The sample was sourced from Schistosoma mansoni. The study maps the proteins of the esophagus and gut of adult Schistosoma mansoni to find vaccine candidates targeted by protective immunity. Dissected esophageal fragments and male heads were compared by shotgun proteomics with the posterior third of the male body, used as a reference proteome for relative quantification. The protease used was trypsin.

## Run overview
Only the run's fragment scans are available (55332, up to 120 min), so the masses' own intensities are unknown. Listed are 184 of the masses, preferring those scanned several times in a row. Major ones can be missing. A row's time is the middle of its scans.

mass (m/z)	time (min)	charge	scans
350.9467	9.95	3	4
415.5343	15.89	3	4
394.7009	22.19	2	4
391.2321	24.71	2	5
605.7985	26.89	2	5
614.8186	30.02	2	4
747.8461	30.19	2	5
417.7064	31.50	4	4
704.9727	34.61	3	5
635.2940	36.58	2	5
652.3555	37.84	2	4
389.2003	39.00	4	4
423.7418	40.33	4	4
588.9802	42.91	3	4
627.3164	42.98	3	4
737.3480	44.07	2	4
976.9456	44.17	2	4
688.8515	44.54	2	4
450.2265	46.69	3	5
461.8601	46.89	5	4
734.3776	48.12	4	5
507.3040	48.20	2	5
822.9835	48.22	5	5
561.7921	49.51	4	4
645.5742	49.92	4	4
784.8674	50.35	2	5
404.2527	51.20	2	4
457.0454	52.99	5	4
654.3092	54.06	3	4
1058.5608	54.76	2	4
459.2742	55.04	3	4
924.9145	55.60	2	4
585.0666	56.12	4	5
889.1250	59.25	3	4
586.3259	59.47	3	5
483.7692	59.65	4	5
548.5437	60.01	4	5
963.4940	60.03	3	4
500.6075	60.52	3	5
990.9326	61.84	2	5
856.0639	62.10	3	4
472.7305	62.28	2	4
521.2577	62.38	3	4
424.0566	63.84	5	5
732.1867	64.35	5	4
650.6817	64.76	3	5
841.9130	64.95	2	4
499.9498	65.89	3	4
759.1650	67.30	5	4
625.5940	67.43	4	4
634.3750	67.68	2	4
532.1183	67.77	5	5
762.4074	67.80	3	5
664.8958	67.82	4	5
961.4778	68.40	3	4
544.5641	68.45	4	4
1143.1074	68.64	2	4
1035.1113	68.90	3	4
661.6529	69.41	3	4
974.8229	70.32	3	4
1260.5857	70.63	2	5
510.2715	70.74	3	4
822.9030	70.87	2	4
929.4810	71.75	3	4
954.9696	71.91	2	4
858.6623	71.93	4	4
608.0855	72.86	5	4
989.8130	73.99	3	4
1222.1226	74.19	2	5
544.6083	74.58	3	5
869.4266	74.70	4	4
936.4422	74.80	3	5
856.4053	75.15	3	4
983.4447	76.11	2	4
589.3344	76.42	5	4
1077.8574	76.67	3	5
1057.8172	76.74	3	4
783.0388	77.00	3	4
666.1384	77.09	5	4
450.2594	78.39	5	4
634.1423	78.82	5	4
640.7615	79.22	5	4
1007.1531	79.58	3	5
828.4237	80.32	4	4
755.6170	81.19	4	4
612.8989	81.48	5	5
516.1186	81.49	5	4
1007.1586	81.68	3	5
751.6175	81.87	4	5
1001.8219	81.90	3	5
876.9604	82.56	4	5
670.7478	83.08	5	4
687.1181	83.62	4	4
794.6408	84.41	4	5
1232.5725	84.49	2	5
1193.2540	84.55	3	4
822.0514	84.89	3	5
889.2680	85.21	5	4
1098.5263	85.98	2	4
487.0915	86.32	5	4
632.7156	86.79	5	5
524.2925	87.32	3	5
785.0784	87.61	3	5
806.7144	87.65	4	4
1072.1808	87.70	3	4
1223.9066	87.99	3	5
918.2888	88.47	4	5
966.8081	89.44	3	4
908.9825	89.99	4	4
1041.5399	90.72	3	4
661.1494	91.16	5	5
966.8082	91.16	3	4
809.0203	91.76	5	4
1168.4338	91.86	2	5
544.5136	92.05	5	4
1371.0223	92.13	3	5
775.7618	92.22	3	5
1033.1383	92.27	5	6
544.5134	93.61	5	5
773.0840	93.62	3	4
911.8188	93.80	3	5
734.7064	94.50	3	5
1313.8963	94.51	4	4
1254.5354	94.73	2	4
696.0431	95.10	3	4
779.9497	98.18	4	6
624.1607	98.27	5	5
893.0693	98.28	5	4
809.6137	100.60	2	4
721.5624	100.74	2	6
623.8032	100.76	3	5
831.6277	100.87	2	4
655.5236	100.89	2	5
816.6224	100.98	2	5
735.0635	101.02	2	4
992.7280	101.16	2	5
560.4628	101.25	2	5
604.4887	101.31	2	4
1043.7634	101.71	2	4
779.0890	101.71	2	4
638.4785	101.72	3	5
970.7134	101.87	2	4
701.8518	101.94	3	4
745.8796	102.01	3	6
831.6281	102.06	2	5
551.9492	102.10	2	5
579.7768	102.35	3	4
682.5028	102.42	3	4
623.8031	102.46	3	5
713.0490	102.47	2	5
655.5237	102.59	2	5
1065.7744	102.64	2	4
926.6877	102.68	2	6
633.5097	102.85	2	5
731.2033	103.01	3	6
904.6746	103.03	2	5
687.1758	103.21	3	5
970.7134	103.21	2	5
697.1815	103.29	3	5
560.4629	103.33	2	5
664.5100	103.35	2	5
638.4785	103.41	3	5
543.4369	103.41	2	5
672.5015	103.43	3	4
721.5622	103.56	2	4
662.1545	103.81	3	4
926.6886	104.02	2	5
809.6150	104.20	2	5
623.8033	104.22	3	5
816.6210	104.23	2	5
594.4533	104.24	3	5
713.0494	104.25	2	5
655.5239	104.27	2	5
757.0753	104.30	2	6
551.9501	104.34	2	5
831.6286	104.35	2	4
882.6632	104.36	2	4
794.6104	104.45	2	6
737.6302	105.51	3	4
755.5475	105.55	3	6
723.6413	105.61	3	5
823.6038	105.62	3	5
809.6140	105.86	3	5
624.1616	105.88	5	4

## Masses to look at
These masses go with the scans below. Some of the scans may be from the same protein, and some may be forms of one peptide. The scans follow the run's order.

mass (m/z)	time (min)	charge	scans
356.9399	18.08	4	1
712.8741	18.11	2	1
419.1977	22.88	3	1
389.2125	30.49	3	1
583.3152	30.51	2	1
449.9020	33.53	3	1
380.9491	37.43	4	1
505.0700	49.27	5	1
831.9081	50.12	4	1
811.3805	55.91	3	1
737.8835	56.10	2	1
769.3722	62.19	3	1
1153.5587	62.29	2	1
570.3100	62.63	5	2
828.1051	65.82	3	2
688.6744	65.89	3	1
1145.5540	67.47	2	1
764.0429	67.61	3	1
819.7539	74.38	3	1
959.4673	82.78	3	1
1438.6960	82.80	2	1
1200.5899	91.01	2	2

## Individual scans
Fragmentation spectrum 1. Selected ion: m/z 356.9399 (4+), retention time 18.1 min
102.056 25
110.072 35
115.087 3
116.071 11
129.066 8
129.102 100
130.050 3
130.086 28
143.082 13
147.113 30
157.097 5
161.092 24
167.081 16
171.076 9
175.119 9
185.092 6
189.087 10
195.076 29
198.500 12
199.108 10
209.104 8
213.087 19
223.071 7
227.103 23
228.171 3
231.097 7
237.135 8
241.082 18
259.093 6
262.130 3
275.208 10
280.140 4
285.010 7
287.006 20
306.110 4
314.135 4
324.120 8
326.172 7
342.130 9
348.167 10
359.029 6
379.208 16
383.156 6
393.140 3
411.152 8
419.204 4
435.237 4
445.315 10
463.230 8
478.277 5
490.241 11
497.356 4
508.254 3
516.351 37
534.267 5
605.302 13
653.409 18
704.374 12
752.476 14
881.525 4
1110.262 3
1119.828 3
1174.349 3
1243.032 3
Assigned peaks:
y1 147.113
y2 275.208
y4 445.315
y5 516.351
y6 653.409
y7 752.476
y8 881.525
b2 259.093
y1-H2O 129.102
y1-NH3 130.086
b2-H2O 241.082
b3-H2O 342.130
a1 102.056
a2 231.097
int HAA 280.140
int SPE 314.135
int PEV 326.172
int VHAA 379.208
int PEVH 463.230
int PEVHA 534.267
int PEVHAA 605.302
imm(H) 110.072
Ranking: {"EETSPEVHAAVKK": "confident, 99%"}

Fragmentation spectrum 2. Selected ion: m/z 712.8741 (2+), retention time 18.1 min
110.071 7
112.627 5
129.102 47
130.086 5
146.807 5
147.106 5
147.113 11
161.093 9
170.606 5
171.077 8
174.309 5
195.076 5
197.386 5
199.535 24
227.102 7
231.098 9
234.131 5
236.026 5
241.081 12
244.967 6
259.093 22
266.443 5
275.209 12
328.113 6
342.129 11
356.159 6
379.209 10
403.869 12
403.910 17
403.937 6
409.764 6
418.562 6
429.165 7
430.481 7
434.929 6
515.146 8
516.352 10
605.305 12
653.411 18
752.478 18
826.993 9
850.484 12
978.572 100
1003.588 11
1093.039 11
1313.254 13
The same neutral mass as scan 1, in a different charge state and at about the same time. Recurring here: that scan's b2, y1, y2, y5, y6 and y7.
Assigned peaks:
y1 147.113
y2 275.209
y5 516.352
y6 653.411
y7 752.478
y9 978.572
b2 259.093
y1-H2O 129.102
y1-NH3 130.086
b2-H2O 241.081
b3-H2O 342.129
b4-H2O 429.165
a2 231.098
int PE 227.102
int VHAA 379.209
int PEVHAA 605.305
imm(H) 110.071
Ranking: {"EETSPEVHAAVKK": "confident, 99%"}

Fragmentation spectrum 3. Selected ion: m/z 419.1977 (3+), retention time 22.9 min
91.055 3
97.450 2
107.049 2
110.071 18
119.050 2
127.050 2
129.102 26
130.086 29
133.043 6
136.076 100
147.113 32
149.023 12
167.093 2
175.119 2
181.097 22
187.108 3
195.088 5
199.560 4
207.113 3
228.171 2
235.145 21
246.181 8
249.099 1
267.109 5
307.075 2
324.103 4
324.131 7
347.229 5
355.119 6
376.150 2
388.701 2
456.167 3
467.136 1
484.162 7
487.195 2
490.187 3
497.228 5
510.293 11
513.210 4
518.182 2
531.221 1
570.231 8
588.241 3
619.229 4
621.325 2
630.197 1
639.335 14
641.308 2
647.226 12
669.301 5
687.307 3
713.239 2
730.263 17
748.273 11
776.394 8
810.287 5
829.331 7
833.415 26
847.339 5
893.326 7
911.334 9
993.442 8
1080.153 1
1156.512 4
Assigned peaks:
y1 147.113
y2 246.181
y3 347.229
y4 510.293
y5 639.335
y6 776.394
y6 2+ 388.701
y7 833.415
y8 993.442
y8 2+ 497.228
y9 1156.512
y1-H2O 129.102
y1-NH3 130.086
y2-H2O 228.171
y5-H2O 621.325
a2 235.145
int GH-CO 167.093
int GH 195.088
int HE-H2O 249.099
int HE 267.109
int YC[Carbamidomethyl] 324.103
int GHE 324.131
int C[Carbamidomethyl]GH 355.119
int C[Carbamidomethyl]GHE 484.162
int GHEY 487.195
int YC[Carbamidomethyl]GH 518.182
int HEYT 531.221
imm(H) 110.071
imm(C(cam)) 133.043
imm(Y) 136.076
Ranking: {"VYC[Carbamidomethyl]GHEYTVK": "confident, 99%"}

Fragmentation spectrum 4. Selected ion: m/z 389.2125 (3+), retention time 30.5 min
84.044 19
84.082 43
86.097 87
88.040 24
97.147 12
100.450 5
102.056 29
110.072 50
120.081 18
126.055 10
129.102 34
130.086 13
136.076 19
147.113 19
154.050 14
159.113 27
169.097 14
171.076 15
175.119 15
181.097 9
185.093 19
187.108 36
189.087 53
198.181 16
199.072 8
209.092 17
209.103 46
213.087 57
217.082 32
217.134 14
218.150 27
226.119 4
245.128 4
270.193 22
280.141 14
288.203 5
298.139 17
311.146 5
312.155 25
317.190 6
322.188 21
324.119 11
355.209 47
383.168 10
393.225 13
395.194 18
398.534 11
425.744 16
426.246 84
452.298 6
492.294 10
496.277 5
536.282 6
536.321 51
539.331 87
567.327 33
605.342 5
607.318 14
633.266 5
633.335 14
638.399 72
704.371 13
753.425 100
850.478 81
Assigned peaks:
y1 147.113
y2 218.150
y3 355.209
y4 426.246
y5 539.331
y6 638.399
y7 753.425
y8 850.478
y8 2+ 425.744
b2 187.108
y1-H2O 129.102
y1-NH3 130.086
b2-H2O 169.097
b3-H2O 298.139
b4-H2O 395.194
a2 159.113
int PD-CO 185.093
int SE-CO 189.087
int SE-H2O 199.072
int AH 209.103
int PD 213.087
int SE 217.082
int AHA 280.141
int PDV 312.155
int LAH 322.188
int LAHA 393.225
int PDVLA 496.277
int PDVLAH 633.335
imm(E-H2O) 84.044
imm(K-NH3) 84.082
imm(L/I) 86.097
imm(D) 88.040
imm(E) 102.056
imm(H) 110.072
Ranking: {"VSEPDVLAHAK": "confident, 99%"}

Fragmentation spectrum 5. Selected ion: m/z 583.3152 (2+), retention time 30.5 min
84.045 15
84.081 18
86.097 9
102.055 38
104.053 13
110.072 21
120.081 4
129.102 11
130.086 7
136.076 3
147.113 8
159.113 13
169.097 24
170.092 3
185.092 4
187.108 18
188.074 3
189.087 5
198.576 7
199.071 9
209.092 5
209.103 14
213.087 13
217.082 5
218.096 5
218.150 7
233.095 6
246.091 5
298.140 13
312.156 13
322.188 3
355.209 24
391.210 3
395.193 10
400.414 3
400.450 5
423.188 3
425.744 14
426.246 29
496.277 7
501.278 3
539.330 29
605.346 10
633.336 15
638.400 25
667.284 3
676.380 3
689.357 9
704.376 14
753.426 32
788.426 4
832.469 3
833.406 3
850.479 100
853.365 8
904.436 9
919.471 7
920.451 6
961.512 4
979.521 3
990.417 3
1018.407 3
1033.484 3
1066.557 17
The same neutral mass as scan 4, at another charge and at about the same time. The peaks in common include that scan's y2, y3, y4, y5, y6, y7, y8 and y8 2+.
Assigned peaks:
y1 147.113
y2 218.150
y3 355.209
y4 426.246
y5 539.330
y6 638.400
y7 753.426
y8 850.479
y8 2+ 425.744
y9 979.521
y10 1066.557
b2 187.108
y1-H2O 129.102
y1-NH3 130.086
y8-H2O 832.469
y9-H2O 961.512
b2-H2O 169.097
b3-H2O 298.140
b4-H2O 395.193
a2 159.113
int PD-CO 185.092
int SE-CO 189.087
int SE-H2O 199.071
int AH 209.103
int PD 213.087
int SE 217.082
int PDV 312.156
int LAH 322.188
int PDVLA 496.277
int PDVLAH 633.336
imm(E-H2O) 84.045
imm(K-NH3) 84.081
imm(L/I) 86.097
imm(E) 102.055
imm(H) 110.072
Ranking: {"VSEPDVLAHAK": "confident, 99%"}

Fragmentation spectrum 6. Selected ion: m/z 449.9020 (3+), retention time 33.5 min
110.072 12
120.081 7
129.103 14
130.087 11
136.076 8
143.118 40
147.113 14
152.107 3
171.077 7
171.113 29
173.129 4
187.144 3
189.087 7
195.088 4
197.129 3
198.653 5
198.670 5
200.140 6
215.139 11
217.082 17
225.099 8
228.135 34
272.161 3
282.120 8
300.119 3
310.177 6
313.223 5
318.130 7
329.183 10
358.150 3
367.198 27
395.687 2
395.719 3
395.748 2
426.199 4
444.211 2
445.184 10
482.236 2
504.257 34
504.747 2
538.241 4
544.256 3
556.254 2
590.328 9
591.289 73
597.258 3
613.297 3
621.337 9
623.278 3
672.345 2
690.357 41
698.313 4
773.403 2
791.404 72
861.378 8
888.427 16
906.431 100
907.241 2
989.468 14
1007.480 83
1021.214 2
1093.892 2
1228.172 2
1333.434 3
Assigned peaks:
y1 147.113
y2 310.177
y3 367.198
y4 504.257
y5 591.289
y6 690.357
y7 791.404
y8 906.431
y9 1007.480
b2 171.113
b3 228.135
y1-H2O 129.103
y1-NH3 130.087
y6-H2O 672.345
y8-H2O 888.427
y9-H2O 989.468
a2 143.118
a3 200.140
int LT-CO 187.144
int TD-CO 189.087
int HG 195.088
int LT-H2O 197.129
int LT 215.139
int TD 217.082
int SH 225.099
int GLT 272.161
int SHG 282.120
int TDT-H2O 300.119
int TDT 318.130
int GGLT 329.183
int HGY 358.150
int SHGY 445.184
imm(H) 110.072
imm(Y) 136.076
Ranking: {"IGGLTDTVSHGYK": "confident, 99%"}

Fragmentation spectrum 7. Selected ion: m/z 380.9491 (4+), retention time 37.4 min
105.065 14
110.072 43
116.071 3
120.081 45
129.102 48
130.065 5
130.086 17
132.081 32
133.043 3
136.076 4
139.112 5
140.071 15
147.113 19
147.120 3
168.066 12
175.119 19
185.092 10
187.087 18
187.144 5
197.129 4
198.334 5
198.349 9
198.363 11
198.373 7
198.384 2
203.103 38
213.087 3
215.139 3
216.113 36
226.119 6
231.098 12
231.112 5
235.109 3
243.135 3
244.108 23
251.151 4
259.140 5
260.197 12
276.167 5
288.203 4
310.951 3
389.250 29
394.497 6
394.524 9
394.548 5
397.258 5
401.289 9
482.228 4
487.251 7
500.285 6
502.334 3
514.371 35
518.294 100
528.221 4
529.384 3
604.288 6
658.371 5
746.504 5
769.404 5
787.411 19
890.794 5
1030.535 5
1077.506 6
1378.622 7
Assigned peaks:
y1 147.113
y2 260.197
y3 397.258
y5 658.371
y6 787.411
y8 1030.535
b2 215.139
y1-H2O 129.102
y1-NH3 130.086
y6-H2O 769.404
b2-H2O 197.129
a2 187.144
int ENFH 528.221
imm(H) 110.072
imm(F) 120.081
Ranking: {"ITEFDKENFHIK": "confident, 99%"}

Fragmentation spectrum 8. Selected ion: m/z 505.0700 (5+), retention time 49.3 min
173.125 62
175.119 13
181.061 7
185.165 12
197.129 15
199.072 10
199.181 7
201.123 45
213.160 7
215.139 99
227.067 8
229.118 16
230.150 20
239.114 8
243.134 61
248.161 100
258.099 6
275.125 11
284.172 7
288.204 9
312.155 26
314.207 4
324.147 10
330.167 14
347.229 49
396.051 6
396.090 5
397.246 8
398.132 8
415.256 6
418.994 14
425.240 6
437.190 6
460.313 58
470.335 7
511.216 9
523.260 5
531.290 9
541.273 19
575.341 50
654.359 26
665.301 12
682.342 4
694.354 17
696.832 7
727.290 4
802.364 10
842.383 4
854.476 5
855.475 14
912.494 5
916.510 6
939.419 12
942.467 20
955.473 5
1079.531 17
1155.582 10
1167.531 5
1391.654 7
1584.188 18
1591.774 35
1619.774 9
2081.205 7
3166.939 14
Assigned peaks:
y2 248.161
y3 347.229
y4 460.313
y5 575.341
y9 916.510
b2 243.134
b3 330.167
y2-H2O 230.150
b3-H2O 312.155
b4-H2O 425.240
b20-NH3 2+ 1079.531
a2 215.139
int LV-CO 185.165
int SI 201.123
int LV 213.160
int LD 229.118
int TH 239.114
int HH 275.125
int SIL 314.207
int SILT 415.256
Ranking: {"LESILTTHHHLDHAGGNLDLVTK": "probable, 90%"}

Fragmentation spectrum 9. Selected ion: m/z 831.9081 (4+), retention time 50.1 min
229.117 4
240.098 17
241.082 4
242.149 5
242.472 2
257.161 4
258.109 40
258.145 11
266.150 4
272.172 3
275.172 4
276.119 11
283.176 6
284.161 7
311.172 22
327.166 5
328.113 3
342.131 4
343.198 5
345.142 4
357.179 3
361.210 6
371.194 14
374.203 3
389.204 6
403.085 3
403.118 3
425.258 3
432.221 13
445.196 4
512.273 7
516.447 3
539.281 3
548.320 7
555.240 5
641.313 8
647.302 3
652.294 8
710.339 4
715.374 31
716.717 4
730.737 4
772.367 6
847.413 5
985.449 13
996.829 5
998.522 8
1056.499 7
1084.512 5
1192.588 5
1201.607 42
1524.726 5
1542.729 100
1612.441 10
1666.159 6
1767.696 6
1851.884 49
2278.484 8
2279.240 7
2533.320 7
Assigned peaks:
y2 275.172
y5 647.302
y7 847.413
y10 1201.607
y13 1542.729
b3 276.119
b4 389.204
y2-H2O 257.161
y2-NH3 258.145
y13-H2O 1524.726
b3-H2O 258.109
b4-H2O 371.194
a4 361.210
int PVS-H2O 266.150
int PVS 284.161
int VPN 311.172
int PDE 342.131
int ESAG 345.142
int INE 357.179
int SVEE 445.196
int PVSVE 512.273
int PVSVEE 641.313
int PNVPDE 652.294
Ranking: {"TSSIPVSVEESAGEVPNVPDEPKESINEEQK": "possible, 60%"}

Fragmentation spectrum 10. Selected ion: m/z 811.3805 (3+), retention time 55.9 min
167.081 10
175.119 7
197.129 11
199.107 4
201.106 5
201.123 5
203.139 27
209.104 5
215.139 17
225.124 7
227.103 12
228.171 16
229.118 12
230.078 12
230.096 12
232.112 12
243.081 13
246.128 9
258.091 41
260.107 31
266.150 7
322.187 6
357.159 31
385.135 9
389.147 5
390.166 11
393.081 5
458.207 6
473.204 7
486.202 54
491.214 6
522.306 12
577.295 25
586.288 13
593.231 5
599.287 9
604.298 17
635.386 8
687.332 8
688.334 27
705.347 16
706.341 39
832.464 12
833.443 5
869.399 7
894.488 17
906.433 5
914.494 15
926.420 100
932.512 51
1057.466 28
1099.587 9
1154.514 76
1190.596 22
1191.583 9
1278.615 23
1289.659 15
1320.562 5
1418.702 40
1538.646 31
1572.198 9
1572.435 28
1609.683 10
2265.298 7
Assigned peaks:
y1 175.119
y5 577.295
y6 706.341
y7 869.399
y8 926.420
y9 1057.466
y10 1154.514
y14 1538.646
y15 1609.683
b2 260.107
b8 894.488
b12 1278.615
b13 2+ 688.334
a2 232.112
int LHA 322.187
int PGDD 385.135
Ranking: {"VC[Carbamidomethyl]ISILHAPGDDPMGYESSVER": "probable, 90%"}

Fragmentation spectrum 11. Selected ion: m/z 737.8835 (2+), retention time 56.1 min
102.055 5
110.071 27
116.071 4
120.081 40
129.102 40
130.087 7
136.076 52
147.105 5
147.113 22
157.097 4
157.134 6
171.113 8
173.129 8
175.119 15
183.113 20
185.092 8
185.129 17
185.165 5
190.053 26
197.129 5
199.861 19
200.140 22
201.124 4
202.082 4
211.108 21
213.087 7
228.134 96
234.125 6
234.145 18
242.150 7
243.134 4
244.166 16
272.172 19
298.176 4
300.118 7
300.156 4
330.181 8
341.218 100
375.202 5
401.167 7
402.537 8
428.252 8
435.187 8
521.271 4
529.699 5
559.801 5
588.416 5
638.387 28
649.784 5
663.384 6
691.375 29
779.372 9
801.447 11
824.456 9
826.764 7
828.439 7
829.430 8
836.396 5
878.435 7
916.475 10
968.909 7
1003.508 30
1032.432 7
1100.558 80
Assigned peaks:
y1 147.113
y2 244.166
y3 341.218
y4 428.252
y6 638.387
y7 801.447
y8 916.475
y9 1003.508
y10 1100.558
b2 228.134
b3 375.202
y1-H2O 129.102
y1-NH3 130.087
b2-NH3 211.108
a2 200.140
int PS-CO 157.097
int LS-CO 173.129
int LS-H2O 183.113
int PS 185.092
int LS 201.124
int PLS 298.176
int PSD 300.118
imm(F) 120.081
imm(Y) 136.076
Ranking: {"LNFPSDYPLSPPK": "confident, 99%"}

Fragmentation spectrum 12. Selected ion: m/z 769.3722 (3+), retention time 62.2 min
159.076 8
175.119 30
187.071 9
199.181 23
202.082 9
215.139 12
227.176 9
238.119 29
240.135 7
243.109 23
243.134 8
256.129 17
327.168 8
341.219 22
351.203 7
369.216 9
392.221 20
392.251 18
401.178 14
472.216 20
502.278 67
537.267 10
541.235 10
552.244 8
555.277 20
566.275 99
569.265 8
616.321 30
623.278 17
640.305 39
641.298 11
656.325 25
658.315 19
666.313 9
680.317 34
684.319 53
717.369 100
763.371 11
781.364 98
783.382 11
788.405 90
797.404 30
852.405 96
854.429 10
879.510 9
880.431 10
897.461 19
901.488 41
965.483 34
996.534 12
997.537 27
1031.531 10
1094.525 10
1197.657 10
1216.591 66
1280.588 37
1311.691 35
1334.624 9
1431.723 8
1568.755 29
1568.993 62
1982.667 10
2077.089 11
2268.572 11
Assigned peaks:
y1 175.119
y4 566.275
y5 680.317
y6 781.364
y7 852.405
y8 965.483
y9 1094.525
y11 1280.588
b2 159.076
b4 401.178
b5 472.216
b7 658.315
y4-CH4SO 502.278
y5-CH4SO 616.321
y6-CH4SO 717.369
y7-CH4SO 788.405
y8-CH4SO 901.488
y11-CH4SO 1216.591
b6-H2O 541.235
b7-H2O 640.305
b7-NH3 641.298
precursor-H2O 3+ 763.371
int PGT-H2O 238.119
int PGT 256.129
int PGTI 369.216
int PGTIGE 555.277
Ranking: {"ASNQASVPGTIGEELATNPFM[Oxidation]R": "confident, 99%"}

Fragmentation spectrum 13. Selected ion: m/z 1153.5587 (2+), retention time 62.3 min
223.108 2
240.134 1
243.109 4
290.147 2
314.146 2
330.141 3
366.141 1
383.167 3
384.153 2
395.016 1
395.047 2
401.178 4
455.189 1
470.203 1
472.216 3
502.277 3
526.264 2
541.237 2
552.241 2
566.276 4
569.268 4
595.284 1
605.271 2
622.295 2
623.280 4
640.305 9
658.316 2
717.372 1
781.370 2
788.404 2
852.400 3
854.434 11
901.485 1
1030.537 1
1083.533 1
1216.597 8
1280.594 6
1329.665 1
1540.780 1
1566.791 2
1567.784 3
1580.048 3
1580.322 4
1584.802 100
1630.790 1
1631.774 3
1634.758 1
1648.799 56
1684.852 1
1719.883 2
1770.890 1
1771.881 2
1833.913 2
The same neutral mass as scan 12, in a different charge state and at about the same time. Recurring here: that scan's b4, b5, b7, y4, y6, y7 and y11.
Assigned peaks:
y4 566.276
y6 781.370
y7 852.400
y11 1280.594
y15 1648.799
b4 401.178
b5 472.216
b7 658.316
b12 1083.533
y4-CH4SO 502.277
y6-CH4SO 717.372
y7-CH4SO 788.404
y8-CH4SO 901.485
y9-CH4SO 1030.537
y11-CH4SO 1216.597
y15-CH4SO 1584.802
y15-H2O 1630.790
y15-NH3 1631.774
b4-H2O 383.167
b4-NH3 384.153
b5-NH3 455.189
b6-H2O 541.237
b7-H2O 640.305
int NQA 314.146
int SNQ 330.141
Ranking: {"ASNQASVPGTIGEELATNPFM[Oxidation]R": "probable, 90%"}

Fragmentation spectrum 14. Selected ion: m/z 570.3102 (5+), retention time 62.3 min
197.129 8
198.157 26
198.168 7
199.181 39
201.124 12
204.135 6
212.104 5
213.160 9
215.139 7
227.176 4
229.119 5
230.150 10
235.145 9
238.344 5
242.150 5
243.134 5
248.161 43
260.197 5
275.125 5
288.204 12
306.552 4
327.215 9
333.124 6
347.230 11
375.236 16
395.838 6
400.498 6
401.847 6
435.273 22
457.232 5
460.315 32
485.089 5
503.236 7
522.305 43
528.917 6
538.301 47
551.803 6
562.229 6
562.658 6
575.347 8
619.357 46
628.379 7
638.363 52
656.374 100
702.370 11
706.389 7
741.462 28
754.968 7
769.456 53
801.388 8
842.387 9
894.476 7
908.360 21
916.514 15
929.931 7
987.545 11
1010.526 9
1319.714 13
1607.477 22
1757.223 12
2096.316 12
Against scan 8, the neutral mass is about 326.20 Da heavier. Shared peaks include that scan's y2, y3, y4, y5 and y9. Shifted by that mass: that scan's b3 to 656.374 (b6 here).
Assigned peaks:
y2 248.161
y3 347.230
y4 460.315
y5 575.347
y9 916.514
y10 987.545
b3 327.215
b6 656.374
b7 769.456
y2-H2O 230.150
b6-H2O 638.363
a6 628.379
a7 741.462
int HHLD 503.236
Ranking: {"GLRLESILTTHHHLDHAGGNLDLVTK": "probable, 90%"}

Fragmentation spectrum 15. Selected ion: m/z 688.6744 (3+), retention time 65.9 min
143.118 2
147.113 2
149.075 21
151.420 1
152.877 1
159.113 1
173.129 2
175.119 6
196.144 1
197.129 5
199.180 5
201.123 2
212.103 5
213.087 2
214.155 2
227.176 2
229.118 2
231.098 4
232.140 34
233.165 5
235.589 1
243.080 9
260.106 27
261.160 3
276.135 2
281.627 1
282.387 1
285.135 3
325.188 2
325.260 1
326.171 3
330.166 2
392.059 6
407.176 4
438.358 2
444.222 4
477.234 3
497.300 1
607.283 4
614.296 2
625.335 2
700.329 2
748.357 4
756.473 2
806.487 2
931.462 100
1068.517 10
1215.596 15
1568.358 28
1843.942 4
Assigned peaks:
y1 175.119
y2 232.140
y4 444.222
y5 607.283
y8 931.462
y9 1068.517
y10 1215.596
b2 260.106
b3 407.176
b2-NH3 243.080
int EV-CO 201.123
int PN 212.103
int PD 213.087
int EV 229.118
int TE 231.098
int FL-CO 233.165
int FL 261.160
int QF 276.135
int FH 285.135
int PNI 325.188
int TEV 330.166
int TEVF 477.234
int PNIYPD 700.329
Ranking: {"MQFLTEVFHPNIYPDGR": "confident, 99%"}

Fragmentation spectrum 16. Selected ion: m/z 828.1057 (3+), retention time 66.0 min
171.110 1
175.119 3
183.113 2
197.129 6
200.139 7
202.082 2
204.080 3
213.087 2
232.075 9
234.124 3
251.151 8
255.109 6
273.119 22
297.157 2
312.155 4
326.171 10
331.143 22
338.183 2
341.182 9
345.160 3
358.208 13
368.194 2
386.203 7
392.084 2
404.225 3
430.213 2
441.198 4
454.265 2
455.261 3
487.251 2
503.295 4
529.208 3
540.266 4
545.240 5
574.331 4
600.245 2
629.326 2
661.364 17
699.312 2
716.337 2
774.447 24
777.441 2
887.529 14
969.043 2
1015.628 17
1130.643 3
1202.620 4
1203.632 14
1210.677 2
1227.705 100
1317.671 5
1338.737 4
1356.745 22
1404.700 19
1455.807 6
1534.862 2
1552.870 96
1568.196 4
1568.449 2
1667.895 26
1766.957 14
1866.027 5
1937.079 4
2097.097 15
Assigned peaks:
y1 175.119
y3 404.225
y4 503.295
y5 574.331
y6 661.364
y7 774.447
y8 887.529
y9 1015.628
y10 1130.643
y11 1227.705
y12 1356.745
y13 1455.807
y14 1552.870
y15 1667.895
y16 1766.957
y17 1866.027
y18 1937.079
y18 2+ 969.043
y19 2097.097
b3 273.119
b4 386.203
b7 716.337
y11-NH3 1210.677
y12-H2O 1338.737
y14-H2O 1534.862
b3-H2O 255.109
b4-H2O 368.194
b5-NH3 529.208
b6-NH3 600.245
b7-NH3 699.312
a4 358.208
int PV 197.129
int SN 202.082
int C[Carbamidomethyl]A-CO 204.080
int DP 213.087
int C[Carbamidomethyl]A 232.075
int VDP 312.155
int PVE 326.171
int C[Carbamidomethyl]AV 331.143
int PDK 341.182
int IC[Carbamidomethyl]A 345.160
int C[Carbamidomethyl]AVV 430.213
int DPVE 441.198
int PDKI 454.265
Ranking: {"ASNIC[Carbamidomethyl]AVVDPVEPDKILSAVTQR": "confident, 99%"}

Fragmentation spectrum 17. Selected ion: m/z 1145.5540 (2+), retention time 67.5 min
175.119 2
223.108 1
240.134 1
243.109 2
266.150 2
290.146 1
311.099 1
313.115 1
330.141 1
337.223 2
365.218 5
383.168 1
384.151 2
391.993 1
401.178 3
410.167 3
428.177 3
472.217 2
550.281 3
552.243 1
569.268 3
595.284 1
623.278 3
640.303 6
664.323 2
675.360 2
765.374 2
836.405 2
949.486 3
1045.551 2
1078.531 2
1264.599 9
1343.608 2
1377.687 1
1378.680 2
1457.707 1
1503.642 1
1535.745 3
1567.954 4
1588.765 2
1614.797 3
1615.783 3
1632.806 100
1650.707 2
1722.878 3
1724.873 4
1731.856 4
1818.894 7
Compared with scan 12, this peptide measures about 16.00 Da lighter. Shared peaks include scan 12's b4, b5 and y1. Shifted by that mass: that scan's y4 to 550.281, y5 to 664.323, y6 to 765.374, y7 to 836.405, y8 to 949.486.
Assigned peaks:
y1 175.119
y4 550.281
y5 664.323
y6 765.374
y7 836.405
y8 949.486
y9 1078.531
y11 1264.599
y12 1377.687
y14 1535.745
y15 1632.806
y16 1731.856
y17 1818.894
b4 401.178
b5 472.217
y15-H2O 1614.797
y15-NH3 1615.783
b4-H2O 383.168
b4-NH3 384.151
b7-H2O 640.303
int NQ 243.109
int SNQ 330.141
y12 isotope 1378.680
Ranking: {"ASNQASVPGTIGEELATNPFMR": "probable, 90%"}

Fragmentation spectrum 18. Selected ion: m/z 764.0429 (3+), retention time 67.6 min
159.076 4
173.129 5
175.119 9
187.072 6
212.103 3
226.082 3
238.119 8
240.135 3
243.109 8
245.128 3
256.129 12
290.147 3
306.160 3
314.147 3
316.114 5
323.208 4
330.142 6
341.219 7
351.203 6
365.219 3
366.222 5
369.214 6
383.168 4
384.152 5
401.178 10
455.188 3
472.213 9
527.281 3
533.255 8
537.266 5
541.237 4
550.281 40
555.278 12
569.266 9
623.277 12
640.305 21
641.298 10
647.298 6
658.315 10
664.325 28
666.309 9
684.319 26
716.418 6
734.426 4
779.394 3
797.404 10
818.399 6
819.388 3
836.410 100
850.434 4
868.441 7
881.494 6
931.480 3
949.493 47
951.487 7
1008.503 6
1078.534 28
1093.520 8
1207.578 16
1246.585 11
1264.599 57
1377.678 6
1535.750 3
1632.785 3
Same neutral mass as scan 17, at another charge and at about the same time. Shared peaks include scan 17's y4, y5, y7, y8, y9, y11, y12 and y14.
Assigned peaks:
y1 175.119
y2 306.160
y4 550.281
y5 664.325
y7 836.410
y8 949.493
y9 1078.534
y10 1207.578
y11 1264.599
y12 1377.678
y14 1535.750
b2 159.076
b4 401.178
b5 472.213
b7 658.315
y4-NH3 533.255
y5-NH3 647.298
y7-H2O 818.399
y7-NH3 819.388
y8-H2O 931.480
y11-H2O 1246.585
b4-H2O 383.168
b4-NH3 384.152
b5-NH3 455.188
b6-H2O 541.237
b7-H2O 640.305
b11-H2O 1008.503
int GE 187.072
int NP 212.103
int PGT-H2O 238.119
int NQ 243.109
int PF 245.128
int PGT 256.129
int NQA 314.147
int GEE 316.114
int SNQ 330.142
int PGTI 369.214
int PGTIGE 555.278
Ranking: {"ASNQASVPGTIGEELATNPFMR": "confident, 99%"}

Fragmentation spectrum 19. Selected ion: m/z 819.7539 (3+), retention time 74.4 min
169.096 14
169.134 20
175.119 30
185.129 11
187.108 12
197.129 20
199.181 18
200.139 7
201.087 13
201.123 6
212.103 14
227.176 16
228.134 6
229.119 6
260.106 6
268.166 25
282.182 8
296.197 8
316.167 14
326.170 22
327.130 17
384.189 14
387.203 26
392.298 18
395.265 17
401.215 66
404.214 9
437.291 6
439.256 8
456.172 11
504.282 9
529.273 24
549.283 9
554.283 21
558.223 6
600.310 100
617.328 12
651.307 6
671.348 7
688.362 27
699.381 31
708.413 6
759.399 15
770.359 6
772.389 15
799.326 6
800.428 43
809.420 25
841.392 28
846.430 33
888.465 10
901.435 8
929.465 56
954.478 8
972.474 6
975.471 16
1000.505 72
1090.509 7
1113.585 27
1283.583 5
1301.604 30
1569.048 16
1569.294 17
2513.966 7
Assigned peaks:
y4 404.214
y6 617.328
y7 688.362
y8 759.399
y9 846.430
y10 975.471
y11 1090.509
y13 1301.604
y13 2+ 651.307
b2 227.176
y2-H2O 200.139
y2-NH3 201.123
y6-NH3 600.310
y7-NH3 671.348
y13-H2O 1283.583
a2 199.181
int MLA 316.167
int PND 327.130
int EPND 456.172
Ranking: {"ILLSVVSMLAEPNDESAANVDAAK": "probable, 90%"}

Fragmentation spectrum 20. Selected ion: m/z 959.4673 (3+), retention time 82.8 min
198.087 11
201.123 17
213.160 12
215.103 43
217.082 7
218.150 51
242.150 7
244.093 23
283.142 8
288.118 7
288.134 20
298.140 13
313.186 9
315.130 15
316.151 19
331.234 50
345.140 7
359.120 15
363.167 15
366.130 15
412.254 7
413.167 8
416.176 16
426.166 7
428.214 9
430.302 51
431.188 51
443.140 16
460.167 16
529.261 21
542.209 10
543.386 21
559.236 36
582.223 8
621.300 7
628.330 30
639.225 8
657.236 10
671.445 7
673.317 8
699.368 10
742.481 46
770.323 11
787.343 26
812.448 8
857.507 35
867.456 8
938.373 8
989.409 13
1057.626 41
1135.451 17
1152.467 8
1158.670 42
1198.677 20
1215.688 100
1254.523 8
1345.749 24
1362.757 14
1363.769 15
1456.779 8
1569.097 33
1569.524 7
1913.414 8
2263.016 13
Assigned peaks:
y2 218.150
y3 331.234
y4 430.302
y5 543.386
y6 671.445
y7 742.481
y8 857.507
y10 1057.626
y11 1158.670
y12 1215.688
y13 1362.757
b2 215.103
b3 316.151
b5 559.236
b7 787.343
b9 989.409
b10 1152.467
y2-NH3 201.123
y12-NH3 1198.677
b3-H2O 298.140
b4-NH3 413.167
b5-NH3 542.209
b6-NH3 657.236
b7-NH3 770.323
b10-NH3 1135.451
int IV 213.160
int TD 217.082
int QI 242.150
int NE 244.093
int TDA 288.118
int AQI 313.186
int DAQ 315.130
int TNE 345.140
int NED 359.120
int FSQ 363.167
int SDY 366.130
int AQIV 412.254
int TDAQ 416.176
int DYF 426.166
int DAQI 428.214
int TNED 460.167
y13 isotope 1363.769
Ranking: {"DVTNEDLSDYFSQFGTVTDAQIVIAK": "confident, 99%"}

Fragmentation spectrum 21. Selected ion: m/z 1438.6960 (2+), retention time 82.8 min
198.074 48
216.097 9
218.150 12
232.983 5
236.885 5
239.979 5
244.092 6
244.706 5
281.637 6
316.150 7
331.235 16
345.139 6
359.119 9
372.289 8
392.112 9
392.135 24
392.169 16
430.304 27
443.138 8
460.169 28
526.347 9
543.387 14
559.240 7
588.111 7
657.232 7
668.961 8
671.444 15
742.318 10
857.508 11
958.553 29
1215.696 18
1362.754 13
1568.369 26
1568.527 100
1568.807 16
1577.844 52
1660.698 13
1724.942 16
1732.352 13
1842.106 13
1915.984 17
The same neutral mass as scan 20, at another charge and at about the same time. Recurring here: scan 20's y2, y3, y4, y5, y6, y8, y12 and y13.
Assigned peaks:
y2 218.150
y3 331.235
y4 430.304
y5 543.387
y6 671.444
y8 857.508
y9 958.553
y12 1215.696
y13 1362.754
y15 1577.844
y16 1724.942
b3 316.150
b5 559.240
b6-NH3 657.232
int TNE 345.139
int NED 359.119
int TNED 460.169
Ranking: {"DVTNEDLSDYFSQFGTVTDAQIVIAK": "confident, 99%"}

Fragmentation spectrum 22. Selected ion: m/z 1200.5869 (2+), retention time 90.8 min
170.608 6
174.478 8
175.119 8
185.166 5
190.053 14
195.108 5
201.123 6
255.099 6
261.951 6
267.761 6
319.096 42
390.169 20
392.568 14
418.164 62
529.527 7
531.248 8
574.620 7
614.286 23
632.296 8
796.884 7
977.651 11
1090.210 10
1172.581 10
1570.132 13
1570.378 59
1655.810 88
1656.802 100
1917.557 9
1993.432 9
Assigned peaks:
y1 175.119
y9 1172.581
y14 1655.810
b1 190.053
b2 319.096
b3 418.164
b4 531.248
b5 632.296
b2-CH4SO 255.099
b5-H2O 614.286
a3 390.169
int LS 201.123
y14 isotope 1656.802
Ranking: {"[Acetyl]-M[Oxidation]EVITIPALSDNYMYVVIDR": "probable, 90%"}

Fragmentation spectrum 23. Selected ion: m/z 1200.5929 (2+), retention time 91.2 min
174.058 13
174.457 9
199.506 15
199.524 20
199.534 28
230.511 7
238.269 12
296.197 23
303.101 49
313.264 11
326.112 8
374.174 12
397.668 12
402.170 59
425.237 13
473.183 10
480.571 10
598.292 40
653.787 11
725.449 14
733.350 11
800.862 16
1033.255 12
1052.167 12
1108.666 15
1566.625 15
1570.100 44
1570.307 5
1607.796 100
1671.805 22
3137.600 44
Assigned peaks:
y14 1671.805
b1 174.058
b2 303.101
b3 402.170
y14-CH4SO 1607.796
b5-H2O 598.292
a3 374.174
Ranking: {"[Acetyl]-MEVITIPALSDNYM[Oxidation]YVVIDR": "possible, 60%"}

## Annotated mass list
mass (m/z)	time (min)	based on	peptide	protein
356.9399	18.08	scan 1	EETSPEVHAAVKK	Putative heterogeneous nuclear ribonucleoprotein (A0A3Q0KF16)
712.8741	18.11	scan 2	EETSPEVHAAVKK	Putative heterogeneous nuclear ribonucleoprotein (A0A3Q0KF16)
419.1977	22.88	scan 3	VYC[Carbamidomethyl]GHEYTVK	hydroxyacylglutathione hydrolase (G4VRK1)
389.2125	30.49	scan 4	VSEPDVLAHAK	hydroxyacylglutathione hydrolase (G4VRK1)
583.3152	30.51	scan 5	VSEPDVLAHAK	hydroxyacylglutathione hydrolase (G4VRK1)
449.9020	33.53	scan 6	IGGLTDTVSHGYK	hydroxyacylglutathione hydrolase (G4VRK1)
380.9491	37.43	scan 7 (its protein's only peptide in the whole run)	ITEFDKENFHIK	Archease domain-containing protein (A0A3Q0KG38) (rests on one peptide)
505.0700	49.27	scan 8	LESILTTHHHLDHAGGNLDLVTK	hydroxyacylglutathione hydrolase (G4VRK1)
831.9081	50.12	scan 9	TSSIPVSVEESAGEVPNVPDEPKESINEEQK (uncertain)	Putative chromobox protein (G4VDS7), if the peptide is right
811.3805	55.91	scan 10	VC[Carbamidomethyl]ISILHAPGDDPMGYESSVER	Ubiquitin-conjugating enzyme E2 G2 (G4LWV8)
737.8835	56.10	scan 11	LNFPSDYPLSPPK	Ubiquitin-conjugating enzyme E2 G2 (G4LWV8)
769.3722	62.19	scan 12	ASNQASVPGTIGEELATNPFM[Oxidation]R	hydroxyacylglutathione hydrolase (G4VRK1)
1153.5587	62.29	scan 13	ASNQASVPGTIGEELATNPFM[Oxidation]R	hydroxyacylglutathione hydrolase (G4VRK1)
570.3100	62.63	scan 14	GLRLESILTTHHHLDHAGGNLDLVTK	hydroxyacylglutathione hydrolase (G4VRK1)
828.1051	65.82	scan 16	ASNIC[Carbamidomethyl]AVVDPVEPDKILSAVTQR	hydroxyacylglutathione hydrolase (G4VRK1)
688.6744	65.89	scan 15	MQFLTEVFHPNIYPDGR	Ubiquitin-conjugating enzyme E2 G2 (G4LWV8)
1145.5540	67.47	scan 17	ASNQASVPGTIGEELATNPFMR	hydroxyacylglutathione hydrolase (G4VRK1)
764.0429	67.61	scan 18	ASNQASVPGTIGEELATNPFMR	hydroxyacylglutathione hydrolase (G4VRK1)
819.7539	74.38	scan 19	ILLSVVSMLAEPNDESAANVDAAK	Ubiquitin-conjugating enzyme E2 G2 (G4LWV8)
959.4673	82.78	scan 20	DVTNEDLSDYFSQFGTVTDAQIVIAK	Putative heterogeneous nuclear ribonucleoprotein (A0A3Q0KF16)
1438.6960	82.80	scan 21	DVTNEDLSDYFSQFGTVTDAQIVIAK	Putative heterogeneous nuclear ribonucleoprotein (A0A3Q0KF16)
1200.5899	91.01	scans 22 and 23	[Acetyl]-M[Oxidation]EVITIPALSDNYMYVVIDR	hydroxyacylglutathione hydrolase (G4VRK1)

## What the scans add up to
- Scans 1, 2, 20 and 21: 2 peptides of Putative heterogeneous nuclear ribonucleoprotein (A0A3Q0KF16). These scans cover residues 93-105 and 114-139 of its 295 residues.
- Scans 3, 4, 5, 6, 8, 12, 13, 14, 16, 17, 18 and 22: 8 peptides of hydroxyacylglutathione hydrolase (G4VRK1). These scans cover residues 1-69, 87-99, 175-184 and 211-243 of its 261 residues. Scan 23 may belong here too.
- Scans 10, 11, 15 and 19: 4 peptides of Ubiquitin-conjugating enzyme E2 G2 (G4LWV8). These scans cover residues 58-109 and 119-142 of its 168 residues.